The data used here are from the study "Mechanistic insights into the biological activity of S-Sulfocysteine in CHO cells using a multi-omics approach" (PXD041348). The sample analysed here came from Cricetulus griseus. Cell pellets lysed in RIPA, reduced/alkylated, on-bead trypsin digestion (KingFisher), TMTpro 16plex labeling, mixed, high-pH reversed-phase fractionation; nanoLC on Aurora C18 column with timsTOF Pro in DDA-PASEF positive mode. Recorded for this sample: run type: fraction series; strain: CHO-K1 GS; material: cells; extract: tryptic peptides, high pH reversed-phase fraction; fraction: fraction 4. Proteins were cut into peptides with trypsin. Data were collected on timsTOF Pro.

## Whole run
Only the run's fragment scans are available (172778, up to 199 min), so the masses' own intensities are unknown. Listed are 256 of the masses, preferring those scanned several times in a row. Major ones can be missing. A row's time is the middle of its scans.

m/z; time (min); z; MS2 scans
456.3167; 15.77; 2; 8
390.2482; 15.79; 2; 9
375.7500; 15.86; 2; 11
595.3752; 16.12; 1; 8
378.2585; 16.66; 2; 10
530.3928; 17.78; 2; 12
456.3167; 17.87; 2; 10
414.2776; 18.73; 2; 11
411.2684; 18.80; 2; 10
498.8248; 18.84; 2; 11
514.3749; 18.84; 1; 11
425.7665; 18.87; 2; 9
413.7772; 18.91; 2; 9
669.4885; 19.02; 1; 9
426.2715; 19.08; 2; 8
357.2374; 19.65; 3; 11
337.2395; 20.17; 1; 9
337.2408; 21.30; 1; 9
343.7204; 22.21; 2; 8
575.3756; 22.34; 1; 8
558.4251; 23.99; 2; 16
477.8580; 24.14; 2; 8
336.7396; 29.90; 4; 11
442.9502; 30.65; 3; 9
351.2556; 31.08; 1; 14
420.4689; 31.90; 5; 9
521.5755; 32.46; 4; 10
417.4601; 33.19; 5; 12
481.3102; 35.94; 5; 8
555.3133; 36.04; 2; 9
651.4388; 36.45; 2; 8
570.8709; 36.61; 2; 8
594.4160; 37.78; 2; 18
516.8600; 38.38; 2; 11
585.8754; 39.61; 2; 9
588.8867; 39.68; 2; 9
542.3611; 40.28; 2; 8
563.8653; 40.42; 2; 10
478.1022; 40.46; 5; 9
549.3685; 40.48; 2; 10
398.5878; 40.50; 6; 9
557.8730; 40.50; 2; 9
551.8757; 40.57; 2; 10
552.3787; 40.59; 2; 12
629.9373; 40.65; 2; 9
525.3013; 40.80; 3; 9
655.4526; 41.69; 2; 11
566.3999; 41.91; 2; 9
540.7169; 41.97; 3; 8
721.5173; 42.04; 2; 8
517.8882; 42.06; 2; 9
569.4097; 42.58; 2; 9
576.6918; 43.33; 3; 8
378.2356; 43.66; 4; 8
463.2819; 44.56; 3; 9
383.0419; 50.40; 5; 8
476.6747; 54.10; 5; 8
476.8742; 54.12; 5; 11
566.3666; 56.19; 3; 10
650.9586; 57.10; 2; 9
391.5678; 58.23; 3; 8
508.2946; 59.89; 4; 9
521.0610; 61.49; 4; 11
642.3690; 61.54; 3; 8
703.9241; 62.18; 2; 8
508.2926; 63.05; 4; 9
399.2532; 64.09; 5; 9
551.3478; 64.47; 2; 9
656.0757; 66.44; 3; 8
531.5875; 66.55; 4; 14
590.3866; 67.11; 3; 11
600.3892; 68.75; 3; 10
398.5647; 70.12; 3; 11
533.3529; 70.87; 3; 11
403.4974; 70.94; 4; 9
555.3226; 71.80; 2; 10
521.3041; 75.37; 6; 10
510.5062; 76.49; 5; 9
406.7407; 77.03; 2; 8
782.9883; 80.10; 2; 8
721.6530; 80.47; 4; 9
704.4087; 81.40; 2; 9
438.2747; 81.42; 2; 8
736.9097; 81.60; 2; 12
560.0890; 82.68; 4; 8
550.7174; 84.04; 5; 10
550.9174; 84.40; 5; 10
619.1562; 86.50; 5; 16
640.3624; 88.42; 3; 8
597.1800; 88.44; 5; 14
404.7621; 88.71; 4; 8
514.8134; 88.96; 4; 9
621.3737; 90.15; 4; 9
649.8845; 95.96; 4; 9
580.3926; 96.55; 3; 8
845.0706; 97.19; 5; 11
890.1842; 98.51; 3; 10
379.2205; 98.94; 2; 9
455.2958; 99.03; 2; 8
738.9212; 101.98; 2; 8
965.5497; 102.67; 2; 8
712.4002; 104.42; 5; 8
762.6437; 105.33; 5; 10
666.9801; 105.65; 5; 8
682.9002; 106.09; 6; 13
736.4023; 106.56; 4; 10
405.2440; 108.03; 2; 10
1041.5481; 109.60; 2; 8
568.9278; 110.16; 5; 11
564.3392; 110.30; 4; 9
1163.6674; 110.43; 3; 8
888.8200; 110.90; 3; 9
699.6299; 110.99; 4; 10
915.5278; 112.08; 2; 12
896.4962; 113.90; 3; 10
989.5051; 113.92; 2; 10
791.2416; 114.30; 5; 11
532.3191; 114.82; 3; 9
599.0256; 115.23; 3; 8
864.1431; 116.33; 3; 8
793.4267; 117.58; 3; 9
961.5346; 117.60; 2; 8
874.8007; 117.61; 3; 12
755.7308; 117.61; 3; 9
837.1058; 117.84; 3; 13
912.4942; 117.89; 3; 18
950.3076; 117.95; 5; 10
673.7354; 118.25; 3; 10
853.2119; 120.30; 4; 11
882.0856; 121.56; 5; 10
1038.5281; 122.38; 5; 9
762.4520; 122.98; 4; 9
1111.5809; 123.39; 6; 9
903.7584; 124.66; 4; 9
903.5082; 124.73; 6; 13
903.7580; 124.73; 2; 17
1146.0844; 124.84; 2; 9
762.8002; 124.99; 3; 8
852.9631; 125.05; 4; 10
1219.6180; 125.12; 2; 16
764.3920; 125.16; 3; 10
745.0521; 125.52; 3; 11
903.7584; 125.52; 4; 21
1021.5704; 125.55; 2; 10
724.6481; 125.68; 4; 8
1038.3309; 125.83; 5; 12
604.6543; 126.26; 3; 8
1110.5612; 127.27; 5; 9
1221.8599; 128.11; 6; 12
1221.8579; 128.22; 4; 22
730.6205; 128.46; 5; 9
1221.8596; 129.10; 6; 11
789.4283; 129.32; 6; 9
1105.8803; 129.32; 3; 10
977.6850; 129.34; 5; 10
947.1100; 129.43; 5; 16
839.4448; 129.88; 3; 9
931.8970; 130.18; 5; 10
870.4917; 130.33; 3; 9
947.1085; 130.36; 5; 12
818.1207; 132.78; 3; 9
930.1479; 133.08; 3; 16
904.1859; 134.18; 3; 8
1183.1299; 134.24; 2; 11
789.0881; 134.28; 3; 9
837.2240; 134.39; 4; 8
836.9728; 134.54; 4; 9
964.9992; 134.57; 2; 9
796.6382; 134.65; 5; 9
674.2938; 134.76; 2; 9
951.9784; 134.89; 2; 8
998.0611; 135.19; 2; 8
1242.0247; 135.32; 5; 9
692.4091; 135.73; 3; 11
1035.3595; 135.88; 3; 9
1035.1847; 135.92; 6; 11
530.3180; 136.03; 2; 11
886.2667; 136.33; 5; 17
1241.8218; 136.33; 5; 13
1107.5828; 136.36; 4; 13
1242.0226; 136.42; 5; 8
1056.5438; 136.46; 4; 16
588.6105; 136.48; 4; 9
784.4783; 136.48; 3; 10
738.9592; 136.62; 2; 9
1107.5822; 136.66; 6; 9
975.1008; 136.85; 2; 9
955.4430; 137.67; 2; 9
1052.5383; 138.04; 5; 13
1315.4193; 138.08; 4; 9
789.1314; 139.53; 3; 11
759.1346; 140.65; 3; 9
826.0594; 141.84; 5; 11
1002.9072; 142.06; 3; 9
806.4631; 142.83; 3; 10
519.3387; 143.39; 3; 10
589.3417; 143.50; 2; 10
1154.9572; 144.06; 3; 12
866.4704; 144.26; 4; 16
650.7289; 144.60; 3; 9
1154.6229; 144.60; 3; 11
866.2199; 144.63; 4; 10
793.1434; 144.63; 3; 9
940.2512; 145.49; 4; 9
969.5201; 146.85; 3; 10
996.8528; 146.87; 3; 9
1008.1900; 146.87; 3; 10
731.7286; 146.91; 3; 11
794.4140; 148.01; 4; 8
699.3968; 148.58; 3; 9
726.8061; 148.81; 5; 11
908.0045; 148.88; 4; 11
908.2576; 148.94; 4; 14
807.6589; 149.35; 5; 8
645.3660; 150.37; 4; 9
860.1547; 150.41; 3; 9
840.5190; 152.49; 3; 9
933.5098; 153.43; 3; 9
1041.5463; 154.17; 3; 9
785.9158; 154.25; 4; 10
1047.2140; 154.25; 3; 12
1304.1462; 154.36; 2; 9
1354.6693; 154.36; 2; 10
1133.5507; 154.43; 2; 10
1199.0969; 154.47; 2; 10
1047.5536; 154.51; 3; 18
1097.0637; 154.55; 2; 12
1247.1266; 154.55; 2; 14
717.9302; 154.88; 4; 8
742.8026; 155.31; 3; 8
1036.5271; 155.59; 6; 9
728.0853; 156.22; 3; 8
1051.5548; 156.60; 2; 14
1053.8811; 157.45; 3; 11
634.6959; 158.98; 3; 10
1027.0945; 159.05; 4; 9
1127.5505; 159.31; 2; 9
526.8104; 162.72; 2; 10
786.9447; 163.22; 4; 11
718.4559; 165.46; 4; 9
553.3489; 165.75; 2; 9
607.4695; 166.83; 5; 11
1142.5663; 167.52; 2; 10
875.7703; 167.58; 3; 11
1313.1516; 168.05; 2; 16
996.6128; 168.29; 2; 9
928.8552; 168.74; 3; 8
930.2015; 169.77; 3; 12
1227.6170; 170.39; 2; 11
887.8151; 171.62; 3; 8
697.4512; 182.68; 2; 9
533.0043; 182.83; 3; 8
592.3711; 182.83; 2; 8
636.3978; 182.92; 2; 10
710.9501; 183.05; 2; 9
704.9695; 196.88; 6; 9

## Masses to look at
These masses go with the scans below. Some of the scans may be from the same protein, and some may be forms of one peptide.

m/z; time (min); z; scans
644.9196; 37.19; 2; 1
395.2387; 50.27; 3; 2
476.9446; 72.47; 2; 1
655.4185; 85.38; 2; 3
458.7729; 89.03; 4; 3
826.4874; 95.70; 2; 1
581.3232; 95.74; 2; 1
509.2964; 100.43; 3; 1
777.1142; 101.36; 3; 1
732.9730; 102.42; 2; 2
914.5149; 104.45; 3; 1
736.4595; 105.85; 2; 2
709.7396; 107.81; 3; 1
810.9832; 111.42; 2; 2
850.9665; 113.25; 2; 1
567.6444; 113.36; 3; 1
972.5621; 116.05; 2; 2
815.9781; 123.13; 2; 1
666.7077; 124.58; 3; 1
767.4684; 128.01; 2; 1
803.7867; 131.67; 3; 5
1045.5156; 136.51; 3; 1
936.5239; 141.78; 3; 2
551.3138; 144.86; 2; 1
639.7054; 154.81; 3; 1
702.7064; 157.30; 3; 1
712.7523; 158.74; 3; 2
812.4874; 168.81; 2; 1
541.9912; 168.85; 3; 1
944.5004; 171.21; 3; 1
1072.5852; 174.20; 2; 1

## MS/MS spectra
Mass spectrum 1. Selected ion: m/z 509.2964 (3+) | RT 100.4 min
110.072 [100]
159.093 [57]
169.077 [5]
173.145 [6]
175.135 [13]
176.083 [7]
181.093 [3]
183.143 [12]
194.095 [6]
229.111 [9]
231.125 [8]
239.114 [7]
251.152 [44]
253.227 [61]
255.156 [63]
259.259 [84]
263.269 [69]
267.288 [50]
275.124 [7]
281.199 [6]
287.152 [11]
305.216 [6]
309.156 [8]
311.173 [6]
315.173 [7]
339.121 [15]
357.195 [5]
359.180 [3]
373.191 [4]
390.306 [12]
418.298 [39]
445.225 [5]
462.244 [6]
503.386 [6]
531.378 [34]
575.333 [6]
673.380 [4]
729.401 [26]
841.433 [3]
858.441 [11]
Sequences that fit:
  [TMTpro]-LIHEGPLTWR (confident)
Fragment ions:
110.07  Imm-H
159.09  Imm-W
418.30  b1
531.38  b2
729.40  y6
390.31  a1
858.44  y7
462.24  y3
503.39  a2
575.33  y4
445.23  y3-NH3

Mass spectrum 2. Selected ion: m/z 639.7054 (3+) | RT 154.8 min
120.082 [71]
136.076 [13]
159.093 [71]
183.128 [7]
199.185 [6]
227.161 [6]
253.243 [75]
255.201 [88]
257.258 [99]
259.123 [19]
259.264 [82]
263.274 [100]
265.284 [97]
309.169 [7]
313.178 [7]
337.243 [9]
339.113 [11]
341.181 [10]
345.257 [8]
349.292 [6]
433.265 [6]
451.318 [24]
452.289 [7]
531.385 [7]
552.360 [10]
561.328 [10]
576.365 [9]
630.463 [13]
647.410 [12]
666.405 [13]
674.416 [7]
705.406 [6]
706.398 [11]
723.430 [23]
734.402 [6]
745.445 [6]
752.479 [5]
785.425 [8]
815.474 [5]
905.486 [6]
Sequences that fit:
  [TMTpro]-QGALAC[Carbamidomethyl]FLSTIK[TMTpro] (likely)
Fragment ions:
120.08  Imm-F
451.32  y1
561.33  b3
674.42  b4
433.27  b1
905.49  b6
745.45  b5
734.40  y11-NH3^2
705.41  y10-H2O^2
752.48  y4

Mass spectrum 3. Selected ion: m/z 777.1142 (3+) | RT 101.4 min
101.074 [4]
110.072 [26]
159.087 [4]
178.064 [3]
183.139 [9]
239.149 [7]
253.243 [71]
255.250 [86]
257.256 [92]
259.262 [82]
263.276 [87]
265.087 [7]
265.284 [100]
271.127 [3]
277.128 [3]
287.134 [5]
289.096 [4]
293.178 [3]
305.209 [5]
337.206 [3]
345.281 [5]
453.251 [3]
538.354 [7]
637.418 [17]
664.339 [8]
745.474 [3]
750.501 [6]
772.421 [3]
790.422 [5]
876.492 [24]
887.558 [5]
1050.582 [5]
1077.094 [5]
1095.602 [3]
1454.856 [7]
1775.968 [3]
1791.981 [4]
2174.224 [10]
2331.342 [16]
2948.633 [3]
Sequences that fit:
  [TMTpro]-AC[Carbamidomethyl]QLVPLNQNHLVSK[TMTpro] (probable)
Fragment ions:
110.07  Imm-H
876.49  b5
637.42  y3
664.34  b3
538.35  y2
750.50  y4
887.56  y5
790.42  b11^2
1791.98  b13

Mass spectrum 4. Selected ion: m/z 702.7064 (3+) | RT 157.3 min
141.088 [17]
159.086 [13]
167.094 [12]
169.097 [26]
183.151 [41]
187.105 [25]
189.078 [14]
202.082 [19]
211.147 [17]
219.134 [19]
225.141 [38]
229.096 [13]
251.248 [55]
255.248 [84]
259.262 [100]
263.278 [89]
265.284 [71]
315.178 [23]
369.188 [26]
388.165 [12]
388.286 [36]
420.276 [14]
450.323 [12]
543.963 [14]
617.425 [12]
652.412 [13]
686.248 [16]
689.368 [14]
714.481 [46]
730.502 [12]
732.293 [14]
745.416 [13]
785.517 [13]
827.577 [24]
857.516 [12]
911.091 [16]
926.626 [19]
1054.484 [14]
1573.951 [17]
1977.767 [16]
Sequences that fit: unassigned

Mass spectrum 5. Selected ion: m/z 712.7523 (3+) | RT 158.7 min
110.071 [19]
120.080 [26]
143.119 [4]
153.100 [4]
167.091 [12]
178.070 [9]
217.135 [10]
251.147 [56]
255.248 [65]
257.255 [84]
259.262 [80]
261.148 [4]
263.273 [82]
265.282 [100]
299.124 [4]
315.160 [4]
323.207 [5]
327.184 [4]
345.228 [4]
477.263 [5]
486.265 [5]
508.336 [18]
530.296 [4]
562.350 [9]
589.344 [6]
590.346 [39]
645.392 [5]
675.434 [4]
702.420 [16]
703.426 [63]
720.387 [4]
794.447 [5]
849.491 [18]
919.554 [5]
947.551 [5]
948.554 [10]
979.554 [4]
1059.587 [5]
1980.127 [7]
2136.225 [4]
Sequences that fit:
  [TMTpro]-DGIIPFLQVFGHGK[TMTpro] (confident)
Fragment ions:
703.43  b4
590.35  b3
120.08  Imm-F
110.07  Imm-H
508.34  y2
849.49  y5
702.42  y4
948.55  y6
562.35  a3
645.39  y3
919.55  a6
323.21  y3^2
477.26  b2
947.55  b6
1059.59  y7-NH3
675.43  a4
530.30  y7-NH3^2

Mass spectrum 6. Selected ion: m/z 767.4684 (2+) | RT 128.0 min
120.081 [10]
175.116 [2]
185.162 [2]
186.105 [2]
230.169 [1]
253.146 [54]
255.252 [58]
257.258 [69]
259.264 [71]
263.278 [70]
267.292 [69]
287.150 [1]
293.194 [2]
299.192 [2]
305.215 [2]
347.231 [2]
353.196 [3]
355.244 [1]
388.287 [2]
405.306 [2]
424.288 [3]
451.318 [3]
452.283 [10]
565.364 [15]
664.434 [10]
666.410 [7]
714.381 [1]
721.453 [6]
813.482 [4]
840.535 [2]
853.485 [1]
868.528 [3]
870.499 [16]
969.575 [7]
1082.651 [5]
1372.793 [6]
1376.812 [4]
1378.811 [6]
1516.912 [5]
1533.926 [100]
Sequences that fit:
  [TMTpro]-FLVGFTNK[TMTpro] (confident)
Fragment ions:
1533.93  p
870.50  y5
565.36  b2
664.43  b3
452.28  b1
120.08  Imm-F
969.58  b6
666.41  y3
721.45  b4
1082.65  y7
813.48  y4
868.53  b5
424.29  a1
451.32  y1
305.22  whole tag
853.49  y5-NH3

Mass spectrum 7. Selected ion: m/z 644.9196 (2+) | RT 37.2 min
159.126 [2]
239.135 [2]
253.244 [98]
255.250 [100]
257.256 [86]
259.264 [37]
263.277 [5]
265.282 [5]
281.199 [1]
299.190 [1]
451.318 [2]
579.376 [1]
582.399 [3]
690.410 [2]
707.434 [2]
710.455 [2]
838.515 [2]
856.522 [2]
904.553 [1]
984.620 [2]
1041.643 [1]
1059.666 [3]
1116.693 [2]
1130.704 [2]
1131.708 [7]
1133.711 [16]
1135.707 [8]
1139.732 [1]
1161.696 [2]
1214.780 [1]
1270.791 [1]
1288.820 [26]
Sequences that fit: no confident match

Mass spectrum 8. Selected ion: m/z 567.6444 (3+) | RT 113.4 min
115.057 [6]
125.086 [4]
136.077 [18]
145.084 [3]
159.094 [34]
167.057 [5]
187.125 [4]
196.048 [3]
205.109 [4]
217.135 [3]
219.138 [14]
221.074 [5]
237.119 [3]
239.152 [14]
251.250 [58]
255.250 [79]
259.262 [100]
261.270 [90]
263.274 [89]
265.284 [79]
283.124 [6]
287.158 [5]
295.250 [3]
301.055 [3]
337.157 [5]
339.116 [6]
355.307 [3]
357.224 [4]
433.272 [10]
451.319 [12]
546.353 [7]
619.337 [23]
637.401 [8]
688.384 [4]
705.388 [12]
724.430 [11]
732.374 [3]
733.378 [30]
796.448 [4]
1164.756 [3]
Sequences that fit:
  [TMTpro]-QADNPFSWK[TMTpro] (confident)
Fragment ions:
159.09  Imm-W
733.38  b4
619.34  b3
705.39  a4
451.32  y1
724.43  y3
433.27  b1
637.40  y2

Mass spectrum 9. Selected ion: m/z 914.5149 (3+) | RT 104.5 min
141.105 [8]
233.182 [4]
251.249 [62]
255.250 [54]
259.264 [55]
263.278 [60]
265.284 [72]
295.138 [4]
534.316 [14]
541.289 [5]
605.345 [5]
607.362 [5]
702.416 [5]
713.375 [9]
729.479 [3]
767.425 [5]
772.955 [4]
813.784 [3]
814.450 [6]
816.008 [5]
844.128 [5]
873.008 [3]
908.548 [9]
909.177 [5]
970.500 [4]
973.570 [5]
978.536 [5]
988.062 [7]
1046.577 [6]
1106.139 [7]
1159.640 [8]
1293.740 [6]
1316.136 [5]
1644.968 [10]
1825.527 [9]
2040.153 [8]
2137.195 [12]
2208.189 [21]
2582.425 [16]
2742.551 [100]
Sequences that fit:
  [TMTpro]-TQAPPTPDK[TMTpro]VQMTWTK[TMTpro] (possible)
Fragment ions:
534.32  b2
2137.20  y13
2040.15  y12
1159.64  y15-H2O^2
702.42  b4
541.29  y6-NH3^2
772.96  b9^2
873.01  y9^2

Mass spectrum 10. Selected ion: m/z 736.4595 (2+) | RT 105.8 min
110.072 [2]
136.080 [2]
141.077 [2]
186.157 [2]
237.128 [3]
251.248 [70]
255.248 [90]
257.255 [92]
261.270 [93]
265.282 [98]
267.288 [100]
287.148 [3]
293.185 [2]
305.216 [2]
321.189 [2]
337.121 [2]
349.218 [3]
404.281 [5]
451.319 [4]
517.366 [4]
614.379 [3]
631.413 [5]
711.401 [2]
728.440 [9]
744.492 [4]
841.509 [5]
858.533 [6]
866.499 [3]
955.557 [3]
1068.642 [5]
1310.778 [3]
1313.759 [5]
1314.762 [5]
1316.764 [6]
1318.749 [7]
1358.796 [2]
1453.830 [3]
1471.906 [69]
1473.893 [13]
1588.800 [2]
Sequences that fit:
  [TMTpro]-VINLNYK[TMTpro] (probable)
Fragment ions:
1471.91  p
858.53  b5
1068.64  y6
841.51  y4
404.28  b1
631.41  b3
744.49  b4
517.37  b2
451.32  y1
955.56  y5
614.38  y2
305.22  whole tag
711.40  y3-NH3

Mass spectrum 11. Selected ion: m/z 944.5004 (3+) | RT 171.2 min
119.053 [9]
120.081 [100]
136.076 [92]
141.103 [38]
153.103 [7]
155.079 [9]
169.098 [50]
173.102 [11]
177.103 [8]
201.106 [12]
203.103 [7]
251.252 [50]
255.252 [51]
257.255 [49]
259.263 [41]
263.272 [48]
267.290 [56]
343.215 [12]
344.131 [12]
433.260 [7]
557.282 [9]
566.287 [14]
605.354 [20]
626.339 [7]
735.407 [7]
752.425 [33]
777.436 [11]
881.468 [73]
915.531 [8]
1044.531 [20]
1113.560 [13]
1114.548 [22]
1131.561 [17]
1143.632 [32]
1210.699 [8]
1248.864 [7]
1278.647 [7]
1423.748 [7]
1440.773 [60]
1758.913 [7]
Sequences that fit:
  [TMTpro]-QATFEYSFIPAEPMGGRPFGLVI (probable)
Fragment ions:
120.08  Imm-F
136.08  Imm-Y
881.47  b5
1440.77  y14
169.10  int PA
141.10  int PA-CO
752.43  b4
1143.63  y11
1114.55  b7-NH3
605.35  b3
1044.53  b6
1131.56  b7
1113.56  b7-H2O
777.44  y15^2
915.53  y9
1278.65  b8
1423.75  y14-NH3
735.41  b4-NH3

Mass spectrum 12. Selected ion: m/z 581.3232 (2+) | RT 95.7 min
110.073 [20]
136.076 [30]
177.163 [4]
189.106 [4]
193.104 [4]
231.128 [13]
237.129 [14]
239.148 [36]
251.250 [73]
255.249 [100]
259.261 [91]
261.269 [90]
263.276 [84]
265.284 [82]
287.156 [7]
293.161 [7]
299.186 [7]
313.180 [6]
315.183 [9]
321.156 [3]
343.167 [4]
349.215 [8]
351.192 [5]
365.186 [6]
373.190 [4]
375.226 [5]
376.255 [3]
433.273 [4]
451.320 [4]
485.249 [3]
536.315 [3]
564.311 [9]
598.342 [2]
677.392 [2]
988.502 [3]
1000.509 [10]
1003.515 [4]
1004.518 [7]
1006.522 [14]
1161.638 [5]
Sequences that fit:
  [TMTpro]-AGMIFYR (probable)
Fragment ions:
136.08  Imm-Y
564.31  b3
365.19  y5^2
1161.64  p
433.27  b2
536.32  a3
321.16  y2-NH3
485.25  y3
376.26  b1
598.34  y4
677.39  b4

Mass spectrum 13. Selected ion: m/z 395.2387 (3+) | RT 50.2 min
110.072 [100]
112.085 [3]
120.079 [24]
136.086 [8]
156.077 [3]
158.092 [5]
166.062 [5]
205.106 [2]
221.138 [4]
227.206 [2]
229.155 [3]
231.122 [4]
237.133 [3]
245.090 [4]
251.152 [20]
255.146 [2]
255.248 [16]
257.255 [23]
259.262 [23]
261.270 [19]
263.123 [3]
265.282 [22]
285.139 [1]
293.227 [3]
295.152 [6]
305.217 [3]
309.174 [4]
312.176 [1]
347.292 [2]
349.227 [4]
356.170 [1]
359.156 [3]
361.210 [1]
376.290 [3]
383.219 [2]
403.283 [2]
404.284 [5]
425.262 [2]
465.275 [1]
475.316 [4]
Sequences that fit:
  [TMTpro]-VAHFIHR (probable)
Fragment ions:
110.07  Imm-H
120.08  Imm-F
251.15  int IH
295.15  y2-NH3
158.09  y1-NH3
404.28  b1
475.32  b2
237.13  y5^3
305.22  whole tag
376.29  a1
425.26  y3
312.18  y2
356.17  int AHF

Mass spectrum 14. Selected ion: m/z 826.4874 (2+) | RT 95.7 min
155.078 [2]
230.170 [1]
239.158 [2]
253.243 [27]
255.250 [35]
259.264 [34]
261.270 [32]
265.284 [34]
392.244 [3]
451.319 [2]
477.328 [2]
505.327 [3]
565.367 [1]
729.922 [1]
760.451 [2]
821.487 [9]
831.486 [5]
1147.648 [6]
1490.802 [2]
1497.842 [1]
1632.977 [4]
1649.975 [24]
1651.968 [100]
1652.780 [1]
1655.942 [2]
Sequences that fit:
  [TMTpro]-SLPGTAPC[Carbamidomethyl]LK[TMTpro] (probable)
Fragment ions:
1651.97  p
821.49  y4
1147.65  y8
831.49  b6
505.33  b2
392.24  b1
451.32  y1
477.33  a2
760.45  b5

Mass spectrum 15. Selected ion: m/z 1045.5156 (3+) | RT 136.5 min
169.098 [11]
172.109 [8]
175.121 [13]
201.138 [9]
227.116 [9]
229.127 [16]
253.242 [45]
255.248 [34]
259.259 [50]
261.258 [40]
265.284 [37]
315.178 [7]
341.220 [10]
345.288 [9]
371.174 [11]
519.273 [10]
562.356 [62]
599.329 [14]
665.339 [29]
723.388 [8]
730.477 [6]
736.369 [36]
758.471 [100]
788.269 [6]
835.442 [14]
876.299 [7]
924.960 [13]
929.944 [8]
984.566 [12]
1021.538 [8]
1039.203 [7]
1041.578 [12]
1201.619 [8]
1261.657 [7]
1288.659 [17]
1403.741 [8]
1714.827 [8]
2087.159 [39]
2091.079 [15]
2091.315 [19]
Sequences that fit:
  [TMTpro]-GTVPVPEGC[Carbamidomethyl]SPC[Carbamidomethyl]SVAALQNAVAFSANAR (probable)
Fragment ions:
758.47  b5
562.36  b3
736.37  y7
665.34  y6
1288.66  b10
229.13  y2-NH3
835.44  y8
175.12  y1
984.57  b7
1041.58  b8
1403.74  y14
1201.62  b9
1261.66  y12
730.48  a5

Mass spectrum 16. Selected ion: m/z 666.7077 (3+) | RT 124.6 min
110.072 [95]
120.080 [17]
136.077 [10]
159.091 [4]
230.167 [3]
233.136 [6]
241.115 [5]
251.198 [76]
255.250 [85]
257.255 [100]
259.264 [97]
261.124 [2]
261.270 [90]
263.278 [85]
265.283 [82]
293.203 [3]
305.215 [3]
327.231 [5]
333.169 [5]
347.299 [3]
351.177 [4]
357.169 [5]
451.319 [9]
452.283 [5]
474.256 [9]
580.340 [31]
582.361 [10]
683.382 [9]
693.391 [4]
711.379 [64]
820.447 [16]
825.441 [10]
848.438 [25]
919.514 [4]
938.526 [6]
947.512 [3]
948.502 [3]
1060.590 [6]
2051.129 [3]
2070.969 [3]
Sequences that fit:
  [TMTpro]-FQMHVLLNEMK[TMTpro] (confident)
Fragment ions:
110.07  Imm-H
711.38  b3
580.34  b2
848.44  b4
120.08  Imm-F
820.45  a4
582.36  y2
825.44  y4
683.38  a3
451.32  y1
474.26  b5^2
938.53  y5
1060.59  b6
452.28  b1
919.51  a5
693.39  y3-H2O
947.51  b5
305.22  whole tag

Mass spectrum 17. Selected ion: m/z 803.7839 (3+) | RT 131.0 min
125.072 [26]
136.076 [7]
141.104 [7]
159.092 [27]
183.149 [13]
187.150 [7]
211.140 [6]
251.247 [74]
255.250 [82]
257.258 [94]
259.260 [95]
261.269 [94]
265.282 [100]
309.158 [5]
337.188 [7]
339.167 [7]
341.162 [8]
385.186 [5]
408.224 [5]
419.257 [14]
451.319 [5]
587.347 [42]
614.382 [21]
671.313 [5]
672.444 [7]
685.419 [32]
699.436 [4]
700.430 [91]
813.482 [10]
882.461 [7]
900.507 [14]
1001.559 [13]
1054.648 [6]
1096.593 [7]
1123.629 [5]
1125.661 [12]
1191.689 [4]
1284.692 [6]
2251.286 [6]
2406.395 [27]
Sequences that fit:
  [TMTpro]-NPALPLGSAPWTSQAYK[TMTpro] (confident)
Fragment ions:
700.43  b4
587.35  b3
685.42  y3
159.09  Imm-W
614.38  y2
900.51  y5
419.26  b1
1001.56  y6
1125.66  b9
813.48  y4
136.08  Imm-Y
1284.69  y8
671.31  int PWTSQA
451.32  y1
385.19  int PWT

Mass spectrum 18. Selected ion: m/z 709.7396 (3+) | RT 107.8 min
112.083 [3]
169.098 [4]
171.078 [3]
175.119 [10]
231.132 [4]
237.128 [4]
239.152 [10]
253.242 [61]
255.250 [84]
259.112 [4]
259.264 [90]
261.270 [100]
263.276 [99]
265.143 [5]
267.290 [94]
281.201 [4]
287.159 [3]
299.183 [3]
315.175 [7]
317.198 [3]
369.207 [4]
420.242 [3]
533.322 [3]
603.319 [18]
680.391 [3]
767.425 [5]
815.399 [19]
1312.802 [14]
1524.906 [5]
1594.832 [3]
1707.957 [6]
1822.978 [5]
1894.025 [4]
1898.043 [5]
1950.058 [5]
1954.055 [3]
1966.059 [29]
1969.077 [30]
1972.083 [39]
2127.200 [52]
Sequences that fit:
  [TMTpro]-DLFSLK[TMTpro]PDQSNVR (probable)
Fragment ions:
2127.20  p
815.40  y7
603.32  y5
1312.80  b6
175.12  y1
1707.96  y12
1524.91  b8
767.43  b4
680.39  b3
533.32  b2
420.24  b1

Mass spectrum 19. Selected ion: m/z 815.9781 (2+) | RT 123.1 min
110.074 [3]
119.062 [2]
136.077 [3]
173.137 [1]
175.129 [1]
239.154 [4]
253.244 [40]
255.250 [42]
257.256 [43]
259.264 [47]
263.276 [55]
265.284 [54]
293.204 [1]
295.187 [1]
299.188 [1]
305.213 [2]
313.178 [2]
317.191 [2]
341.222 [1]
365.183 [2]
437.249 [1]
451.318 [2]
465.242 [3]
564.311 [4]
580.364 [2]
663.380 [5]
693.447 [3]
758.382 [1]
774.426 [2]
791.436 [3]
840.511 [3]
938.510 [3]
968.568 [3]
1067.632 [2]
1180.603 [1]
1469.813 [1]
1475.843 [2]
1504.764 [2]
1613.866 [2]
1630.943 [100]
Sequences that fit:
  [TMTpro]-C[Carbamidomethyl]VVQFLEK[TMTpro] (probable)
Fragment ions:
1630.94  p
663.38  b3
564.31  b2
693.45  y3
968.57  y5
840.51  y4
465.24  b1
791.44  b4
938.51  b5
1067.63  y6
305.21  whole tag
580.36  y2
451.32  y1
437.25  a1

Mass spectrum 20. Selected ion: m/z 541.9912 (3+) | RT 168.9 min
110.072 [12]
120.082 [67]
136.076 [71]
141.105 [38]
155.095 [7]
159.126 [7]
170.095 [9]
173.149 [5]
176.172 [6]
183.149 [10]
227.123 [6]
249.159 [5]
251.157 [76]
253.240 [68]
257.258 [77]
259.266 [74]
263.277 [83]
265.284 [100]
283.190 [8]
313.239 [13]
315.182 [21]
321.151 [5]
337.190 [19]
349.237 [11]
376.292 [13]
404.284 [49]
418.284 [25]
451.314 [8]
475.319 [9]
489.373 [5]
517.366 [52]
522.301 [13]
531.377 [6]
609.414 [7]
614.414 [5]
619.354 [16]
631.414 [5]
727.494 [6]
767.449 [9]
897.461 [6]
Sequences that fit:
  [TMTpro]-VLPIMFPALYR (confident)
Fragment ions:
136.08  Imm-Y
120.08  Imm-F
517.37  b2
404.28  b1
619.35  y5
376.29  a1
522.30  y4
727.49  b4
897.46  y7
614.41  b3
321.15  y2-NH3
489.37  a2

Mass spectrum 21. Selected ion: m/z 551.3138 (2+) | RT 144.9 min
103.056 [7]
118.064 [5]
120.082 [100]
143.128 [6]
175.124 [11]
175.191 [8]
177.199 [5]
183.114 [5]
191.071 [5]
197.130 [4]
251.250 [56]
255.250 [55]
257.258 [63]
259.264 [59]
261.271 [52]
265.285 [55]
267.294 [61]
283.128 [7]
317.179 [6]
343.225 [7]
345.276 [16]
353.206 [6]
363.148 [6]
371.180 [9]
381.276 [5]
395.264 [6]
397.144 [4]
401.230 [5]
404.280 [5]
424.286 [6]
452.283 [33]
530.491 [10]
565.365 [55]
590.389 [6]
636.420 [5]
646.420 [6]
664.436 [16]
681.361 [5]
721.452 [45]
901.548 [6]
Compared with scan 6, this peptide measures about 432.31 Da lighter. Shared peaks include that scan's b1, b2, b3 and b4.
Sequences that fit:
  [TMTpro]-FLVGFTN (probable)
Fragment ions:
120.08  Imm-F
565.37  b2
721.45  b4
452.28  b1
664.44  b3
424.29  a1
646.42  b3-H2O

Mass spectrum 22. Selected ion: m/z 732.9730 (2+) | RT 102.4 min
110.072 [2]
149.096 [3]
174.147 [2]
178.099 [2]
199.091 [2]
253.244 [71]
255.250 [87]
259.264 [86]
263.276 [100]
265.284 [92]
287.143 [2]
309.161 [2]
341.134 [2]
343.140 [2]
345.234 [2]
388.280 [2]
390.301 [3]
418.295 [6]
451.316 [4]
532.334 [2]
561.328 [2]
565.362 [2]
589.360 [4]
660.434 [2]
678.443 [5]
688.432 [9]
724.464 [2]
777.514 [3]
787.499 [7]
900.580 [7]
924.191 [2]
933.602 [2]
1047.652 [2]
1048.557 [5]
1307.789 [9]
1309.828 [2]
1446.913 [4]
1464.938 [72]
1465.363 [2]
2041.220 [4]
Sequences that fit:
  [TMTpro]-LNGVVLNK[TMTpro] (probable)
Fragment ions:
1464.94  p
688.43  b4
900.58  b6
787.50  b5
418.30  b1
678.44  y3
451.32  y1
589.36  b3
390.30  a1
777.51  y4
660.43  y3-H2O
933.60  y6
565.36  y2
724.46  p-NH3^2
532.33  b2
1047.65  y7

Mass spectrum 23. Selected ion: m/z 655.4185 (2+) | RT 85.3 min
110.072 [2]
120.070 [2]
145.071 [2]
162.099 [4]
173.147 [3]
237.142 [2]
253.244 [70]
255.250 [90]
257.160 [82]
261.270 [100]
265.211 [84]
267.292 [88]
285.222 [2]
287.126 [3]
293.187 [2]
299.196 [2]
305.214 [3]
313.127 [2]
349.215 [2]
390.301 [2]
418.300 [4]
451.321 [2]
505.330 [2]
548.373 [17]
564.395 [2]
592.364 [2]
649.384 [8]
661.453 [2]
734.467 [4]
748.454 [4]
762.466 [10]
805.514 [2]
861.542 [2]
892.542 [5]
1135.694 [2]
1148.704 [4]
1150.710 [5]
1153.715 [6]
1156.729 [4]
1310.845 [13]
Sequences that fit:
  [TMTpro]-LSSLGPK[TMTpro] (possible)
  [TMTpro]-LSSGLPK[TMTpro] (unlikely)
These differ by one swap of neighbours.
Fragment ions for the leading candidate:
548.37  y2
762.47  b5
892.54  y6
418.30  b1
305.21  whole tag
451.32  y1
592.36  b3
505.33  b2
390.30  a1
805.51  y5

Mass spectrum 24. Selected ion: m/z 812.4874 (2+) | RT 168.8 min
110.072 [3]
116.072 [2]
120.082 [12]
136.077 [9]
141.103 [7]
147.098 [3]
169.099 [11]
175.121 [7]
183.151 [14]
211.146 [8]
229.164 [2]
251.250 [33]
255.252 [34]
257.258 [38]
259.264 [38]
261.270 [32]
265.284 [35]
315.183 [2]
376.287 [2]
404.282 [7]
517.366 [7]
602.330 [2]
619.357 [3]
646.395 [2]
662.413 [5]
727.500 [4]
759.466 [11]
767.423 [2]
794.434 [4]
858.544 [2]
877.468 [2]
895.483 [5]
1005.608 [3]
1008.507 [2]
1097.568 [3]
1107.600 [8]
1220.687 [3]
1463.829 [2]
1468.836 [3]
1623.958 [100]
The same neutral mass as scan 20, at another charge and at about the same time. Shared peaks include scan 20's b1, b2, b4 and y5.
Sequences that fit:
  [TMTpro]-VLPIMFPALYR (probable)
Fragment ions:
1623.96  p
120.08  Imm-F
136.08  Imm-Y
1107.60  y9
175.12  y1
517.37  b2
404.28  b1
727.50  b4
1220.69  y10
1005.61  b6
619.36  y5
858.54  b5
602.33  y5-NH3
376.29  a1
Probably co-isolated: [TMTpro]-FNVETMAQLLNIPPNK[TMTpro]/3 at m/z 813.13, with y3 662.41, y4 759.47, b4 794.43, b5 895.48

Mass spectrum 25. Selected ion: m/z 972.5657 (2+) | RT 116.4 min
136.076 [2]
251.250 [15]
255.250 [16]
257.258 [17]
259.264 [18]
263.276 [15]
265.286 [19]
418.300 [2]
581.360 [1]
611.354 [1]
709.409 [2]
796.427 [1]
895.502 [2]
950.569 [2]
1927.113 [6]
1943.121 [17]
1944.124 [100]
Sequences that fit:
  [TMTpro]-IYQLQVVANC[Carbamidomethyl]K[TMTpro] (probable)
Fragment ions:
1944.12  p
895.50  y5
950.57  b5
418.30  b1
709.41  b3
136.08  Imm-Y
611.35  y2
796.43  y4
581.36  b2

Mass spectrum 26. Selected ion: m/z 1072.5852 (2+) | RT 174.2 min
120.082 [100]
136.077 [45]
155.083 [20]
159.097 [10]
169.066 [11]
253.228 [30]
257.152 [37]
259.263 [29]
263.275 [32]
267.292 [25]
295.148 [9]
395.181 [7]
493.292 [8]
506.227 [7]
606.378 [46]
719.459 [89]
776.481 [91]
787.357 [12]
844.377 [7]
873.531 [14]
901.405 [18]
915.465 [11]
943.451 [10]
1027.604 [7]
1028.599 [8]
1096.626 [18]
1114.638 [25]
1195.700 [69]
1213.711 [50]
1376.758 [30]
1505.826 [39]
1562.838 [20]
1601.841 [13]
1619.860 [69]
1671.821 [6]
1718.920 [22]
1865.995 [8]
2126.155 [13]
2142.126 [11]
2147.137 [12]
Sequences that fit:
  [TMTpro]-STILGPPGSVYEGGVFFL (confident)
Fragment ions:
120.08  Imm-F
776.48  b5
719.46  b4
1195.70  b10-H2O
1619.86  b14
1213.71  b10
606.38  b3
136.08  Imm-Y
1505.83  b12
1376.76  b11
1114.64  b9
1718.92  b15
1562.84  b13
1096.63  b9-H2O
873.53  b6
1601.84  b14-H2O
1028.60  b8 iso1
1866.00  b16
493.29  b2
1027.60  b8

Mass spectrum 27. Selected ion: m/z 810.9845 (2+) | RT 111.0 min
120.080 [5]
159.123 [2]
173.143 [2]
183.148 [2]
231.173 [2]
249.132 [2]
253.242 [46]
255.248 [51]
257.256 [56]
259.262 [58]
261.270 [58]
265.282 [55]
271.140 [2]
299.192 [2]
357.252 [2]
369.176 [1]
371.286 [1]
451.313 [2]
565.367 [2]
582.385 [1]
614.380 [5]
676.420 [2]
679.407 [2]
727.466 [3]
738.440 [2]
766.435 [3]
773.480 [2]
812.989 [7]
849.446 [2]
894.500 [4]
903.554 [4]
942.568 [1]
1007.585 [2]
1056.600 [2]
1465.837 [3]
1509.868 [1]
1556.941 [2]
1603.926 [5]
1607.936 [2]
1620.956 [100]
Sequences that fit:
  [TMTpro]-FLNSQIYK[TMTpro] (probable)
Fragment ions:
1620.96  p
614.38  y2
120.08  Imm-F
894.50  b5
727.47  y3
766.44  b4
1056.60  y6
565.37  b2
1007.59  b6
679.41  b3
451.31  y1
942.57  y5

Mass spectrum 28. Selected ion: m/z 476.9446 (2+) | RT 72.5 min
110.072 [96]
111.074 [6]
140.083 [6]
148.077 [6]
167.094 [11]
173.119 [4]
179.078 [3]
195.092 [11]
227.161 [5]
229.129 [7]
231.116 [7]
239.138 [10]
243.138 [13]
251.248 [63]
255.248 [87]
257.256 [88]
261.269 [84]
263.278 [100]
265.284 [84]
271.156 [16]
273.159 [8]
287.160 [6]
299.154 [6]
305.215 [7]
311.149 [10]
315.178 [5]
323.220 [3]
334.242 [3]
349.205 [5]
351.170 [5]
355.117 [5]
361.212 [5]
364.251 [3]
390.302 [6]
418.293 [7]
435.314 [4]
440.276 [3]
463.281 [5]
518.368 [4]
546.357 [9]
Sequences that fit: unknown

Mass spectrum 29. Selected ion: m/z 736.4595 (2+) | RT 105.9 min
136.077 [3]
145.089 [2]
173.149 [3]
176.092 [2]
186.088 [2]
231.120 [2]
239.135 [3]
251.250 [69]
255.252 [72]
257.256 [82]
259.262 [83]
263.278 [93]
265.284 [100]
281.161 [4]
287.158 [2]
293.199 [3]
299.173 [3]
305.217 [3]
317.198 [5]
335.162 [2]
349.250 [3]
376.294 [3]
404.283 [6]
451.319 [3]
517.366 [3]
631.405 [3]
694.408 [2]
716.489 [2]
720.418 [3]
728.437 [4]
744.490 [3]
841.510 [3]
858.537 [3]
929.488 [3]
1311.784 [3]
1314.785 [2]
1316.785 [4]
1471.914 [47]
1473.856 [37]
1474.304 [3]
The same precursor as scan 10 and at about the same time. The peaks in common include that scan's b1, b2, b3, b4, b5, y1 and y4.
Sequences that fit:
  [TMTpro]-VINLNYK[TMTpro] (likely)
Fragment ions:
1471.91  p
404.28  b1
136.08  Imm-Y
631.41  b3
744.49  b4
517.37  b2
858.54  b5
451.32  y1
841.51  y4

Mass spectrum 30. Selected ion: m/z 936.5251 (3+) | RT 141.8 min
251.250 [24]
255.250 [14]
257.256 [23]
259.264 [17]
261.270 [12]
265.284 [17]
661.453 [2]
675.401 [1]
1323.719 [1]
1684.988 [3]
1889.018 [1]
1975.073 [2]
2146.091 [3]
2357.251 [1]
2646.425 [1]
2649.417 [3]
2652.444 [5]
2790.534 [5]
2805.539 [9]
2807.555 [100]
Sequences that fit:
  [TMTpro]-AAIDWFDGK[TMTpro]EFSGNPIK[TMTpro] (probable)
Fragment ions:
2807.56  p
1684.99  y10
661.45  y3
1889.02  b11
675.40  b4
2357.25  b16

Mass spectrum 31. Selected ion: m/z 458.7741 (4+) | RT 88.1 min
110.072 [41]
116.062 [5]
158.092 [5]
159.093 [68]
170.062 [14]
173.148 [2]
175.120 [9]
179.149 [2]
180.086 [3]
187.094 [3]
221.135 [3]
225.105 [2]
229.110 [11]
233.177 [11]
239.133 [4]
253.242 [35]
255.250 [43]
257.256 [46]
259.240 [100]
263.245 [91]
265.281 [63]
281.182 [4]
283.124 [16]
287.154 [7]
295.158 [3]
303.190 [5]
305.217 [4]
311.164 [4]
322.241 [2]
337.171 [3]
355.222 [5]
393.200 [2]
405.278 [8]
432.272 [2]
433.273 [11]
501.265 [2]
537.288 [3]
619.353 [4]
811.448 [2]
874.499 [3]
Sequences that fit: no confident match

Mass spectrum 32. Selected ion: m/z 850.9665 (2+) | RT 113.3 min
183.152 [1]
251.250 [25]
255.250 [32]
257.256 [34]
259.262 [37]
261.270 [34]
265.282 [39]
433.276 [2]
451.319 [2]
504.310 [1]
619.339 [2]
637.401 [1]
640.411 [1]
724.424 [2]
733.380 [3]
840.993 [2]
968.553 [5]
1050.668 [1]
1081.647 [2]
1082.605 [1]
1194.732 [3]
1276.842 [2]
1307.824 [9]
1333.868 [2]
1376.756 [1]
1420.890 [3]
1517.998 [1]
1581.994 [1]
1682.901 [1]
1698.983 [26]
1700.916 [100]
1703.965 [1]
Same neutral mass as scan 8, in a different charge state and at about the same time. The peaks in common include that scan's b1, b3, b4, y1, y2 and y3.
Sequences that fit:
  [TMTpro]-QADNPFSWK[TMTpro] (probable)
Fragment ions:
1700.92  p
968.55  y5
733.38  b4
619.34  b3
433.28  b1
724.42  y3
451.32  y1
1082.61  y6
637.40  y2
504.31  b2

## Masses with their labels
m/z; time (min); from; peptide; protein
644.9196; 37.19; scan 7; not assigned; -
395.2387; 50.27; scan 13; [TMTpro]-VAHFIHR; Serine hydroxymethyltransferase (A0A8C2MT29)
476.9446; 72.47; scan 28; not assigned; -
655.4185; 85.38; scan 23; [TMTpro]-LSSLGPK[TMTpro] (uncertain); Rho guanine nucleotide exchange factor 1 (A0A8C2LAQ4), if the peptide is right
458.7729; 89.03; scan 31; not assigned; -
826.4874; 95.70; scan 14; [TMTpro]-SLPGTAPC[Carbamidomethyl]LK[TMTpro]; AMP deaminase (A0A061IID6)
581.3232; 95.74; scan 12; [TMTpro]-AGMIFYR; Serine hydroxymethyltransferase (A0A8C2MT29)
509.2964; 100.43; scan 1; [TMTpro]-LIHEGPLTWR; Rho guanine nucleotide exchange factor 1 (A0A8C2LAQ4)
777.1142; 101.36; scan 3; [TMTpro]-AC[Carbamidomethyl]QLVPLNQNHLVSK[TMTpro]; Heatr6
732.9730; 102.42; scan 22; [TMTpro]-LNGVVLNK[TMTpro]; Slc12a7
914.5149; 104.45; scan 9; [TMTpro]-TQAPPTPDK[TMTpro]VQMTWTK[TMTpro] (only a guess); Slc12a7, if the peptide is right
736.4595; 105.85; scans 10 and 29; [TMTpro]-VINLNYK[TMTpro]; Cancer-associated gene 1 protein-like (G3HD93)
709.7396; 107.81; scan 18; [TMTpro]-DLFSLK[TMTpro]PDQSNVR; Slc12a7
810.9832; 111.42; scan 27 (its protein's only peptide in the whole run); [TMTpro]-FLNSQIYK[TMTpro]; Rgs17 (rests on one peptide)
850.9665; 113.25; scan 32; [TMTpro]-QADNPFSWK[TMTpro]; Slc12a7
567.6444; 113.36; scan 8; [TMTpro]-QADNPFSWK[TMTpro]; Slc12a7
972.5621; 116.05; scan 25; [TMTpro]-IYQLQVVANC[Carbamidomethyl]K[TMTpro]; Serine hydroxymethyltransferase (A0A8C2MT29)
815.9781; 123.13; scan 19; [TMTpro]-C[Carbamidomethyl]VVQFLEK[TMTpro]; Ppp2r5d
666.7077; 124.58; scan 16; [TMTpro]-FQMHVLLNEMK[TMTpro]; AMP deaminase (A0A061IID6)
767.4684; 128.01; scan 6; [TMTpro]-FLVGFTNK[TMTpro]; Cancer-associated gene 1 protein-like (G3HD93)
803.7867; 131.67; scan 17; [TMTpro]-NPALPLGSAPWTSQAYK[TMTpro]; Heatr6
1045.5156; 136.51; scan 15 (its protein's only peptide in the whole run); [TMTpro]-GTVPVPEGC[Carbamidomethyl]SPC[Carbamidomethyl]SVAALQNAVAFSANAR; RING-type E3 ubiquitin transferase (G3HA59) (rests on one peptide)
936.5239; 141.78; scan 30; [TMTpro]-AAIDWFDGK[TMTpro]EFSGNPIK[TMTpro]; Fus
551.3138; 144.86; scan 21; [TMTpro]-FLVGFTN; Cancer-associated gene 1 protein-like (G3HD93)
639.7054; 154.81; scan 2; [TMTpro]-QGALAC[Carbamidomethyl]FLSTIK[TMTpro] (uncertain); Heatr6, if the peptide is right
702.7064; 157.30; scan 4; not assigned; -
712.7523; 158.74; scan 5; [TMTpro]-DGIIPFLQVFGHGK[TMTpro]; Slc12a7
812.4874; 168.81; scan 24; [TMTpro]-VLPIMFPALYR; Ppp2r5d
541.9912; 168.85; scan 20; [TMTpro]-VLPIMFPALYR; Ppp2r5d
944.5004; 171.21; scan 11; [TMTpro]-QATFEYSFIPAEPMGGRPFGLVI; Cancer-associated gene 1 protein-like (G3HD93)
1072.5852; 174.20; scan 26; [TMTpro]-STILGPPGSVYEGGVFFL; E2 ubiquitin-conjugating enzyme (A0A8C2QCM6)

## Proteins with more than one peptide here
- Scans 3 and 17: 2 peptides of HEAT repeat-containing protein 6 (Heatr6, A0A8C2L8E4). These scans cover residues 81-95 and 983-999 of its 1178 residues. Scan 2 may belong here too.
- Scans 5, 8, 18, 22 and 32: 4 peptides of Solute carrier family 12 member 7 isoform X3 (Slc12a7, A0A8C2M7G0). These scans cover residues 536-549, 801-809, 1003-1015 and 1023-1030 of its 1083 residues. Scan 9 may belong here too.
- Scans 6, 10, 11 and 21: 4 peptides of Cancer-associated gene 1 protein-like (I79_008472, G3HD93). These scans cover residues 446-453 and 494-521 of its 655 residues. Scan 29 may belong here too.
- Scans 12, 13 and 25: 3 peptides of Serine hydroxymethyltransferase (A0A8C2MT29). These scans cover residues 259-265, 321-331 and 416-422 of its 479 residues.
- Scans 14 and 16: 2 peptides of AMP deaminase (H671_1g2856, A0A061IID6). These scans cover residues 45-54 and 332-342 of its 835 residues.
- Scans 19, 20 and 24: 2 peptides of Serine/threonine-protein phosphatase 2A 56 kDa regulatory subunit (Ppp2r5d, A0A8C2LXC9). These scans cover residues 338-345 and 434-444 of its 594 residues.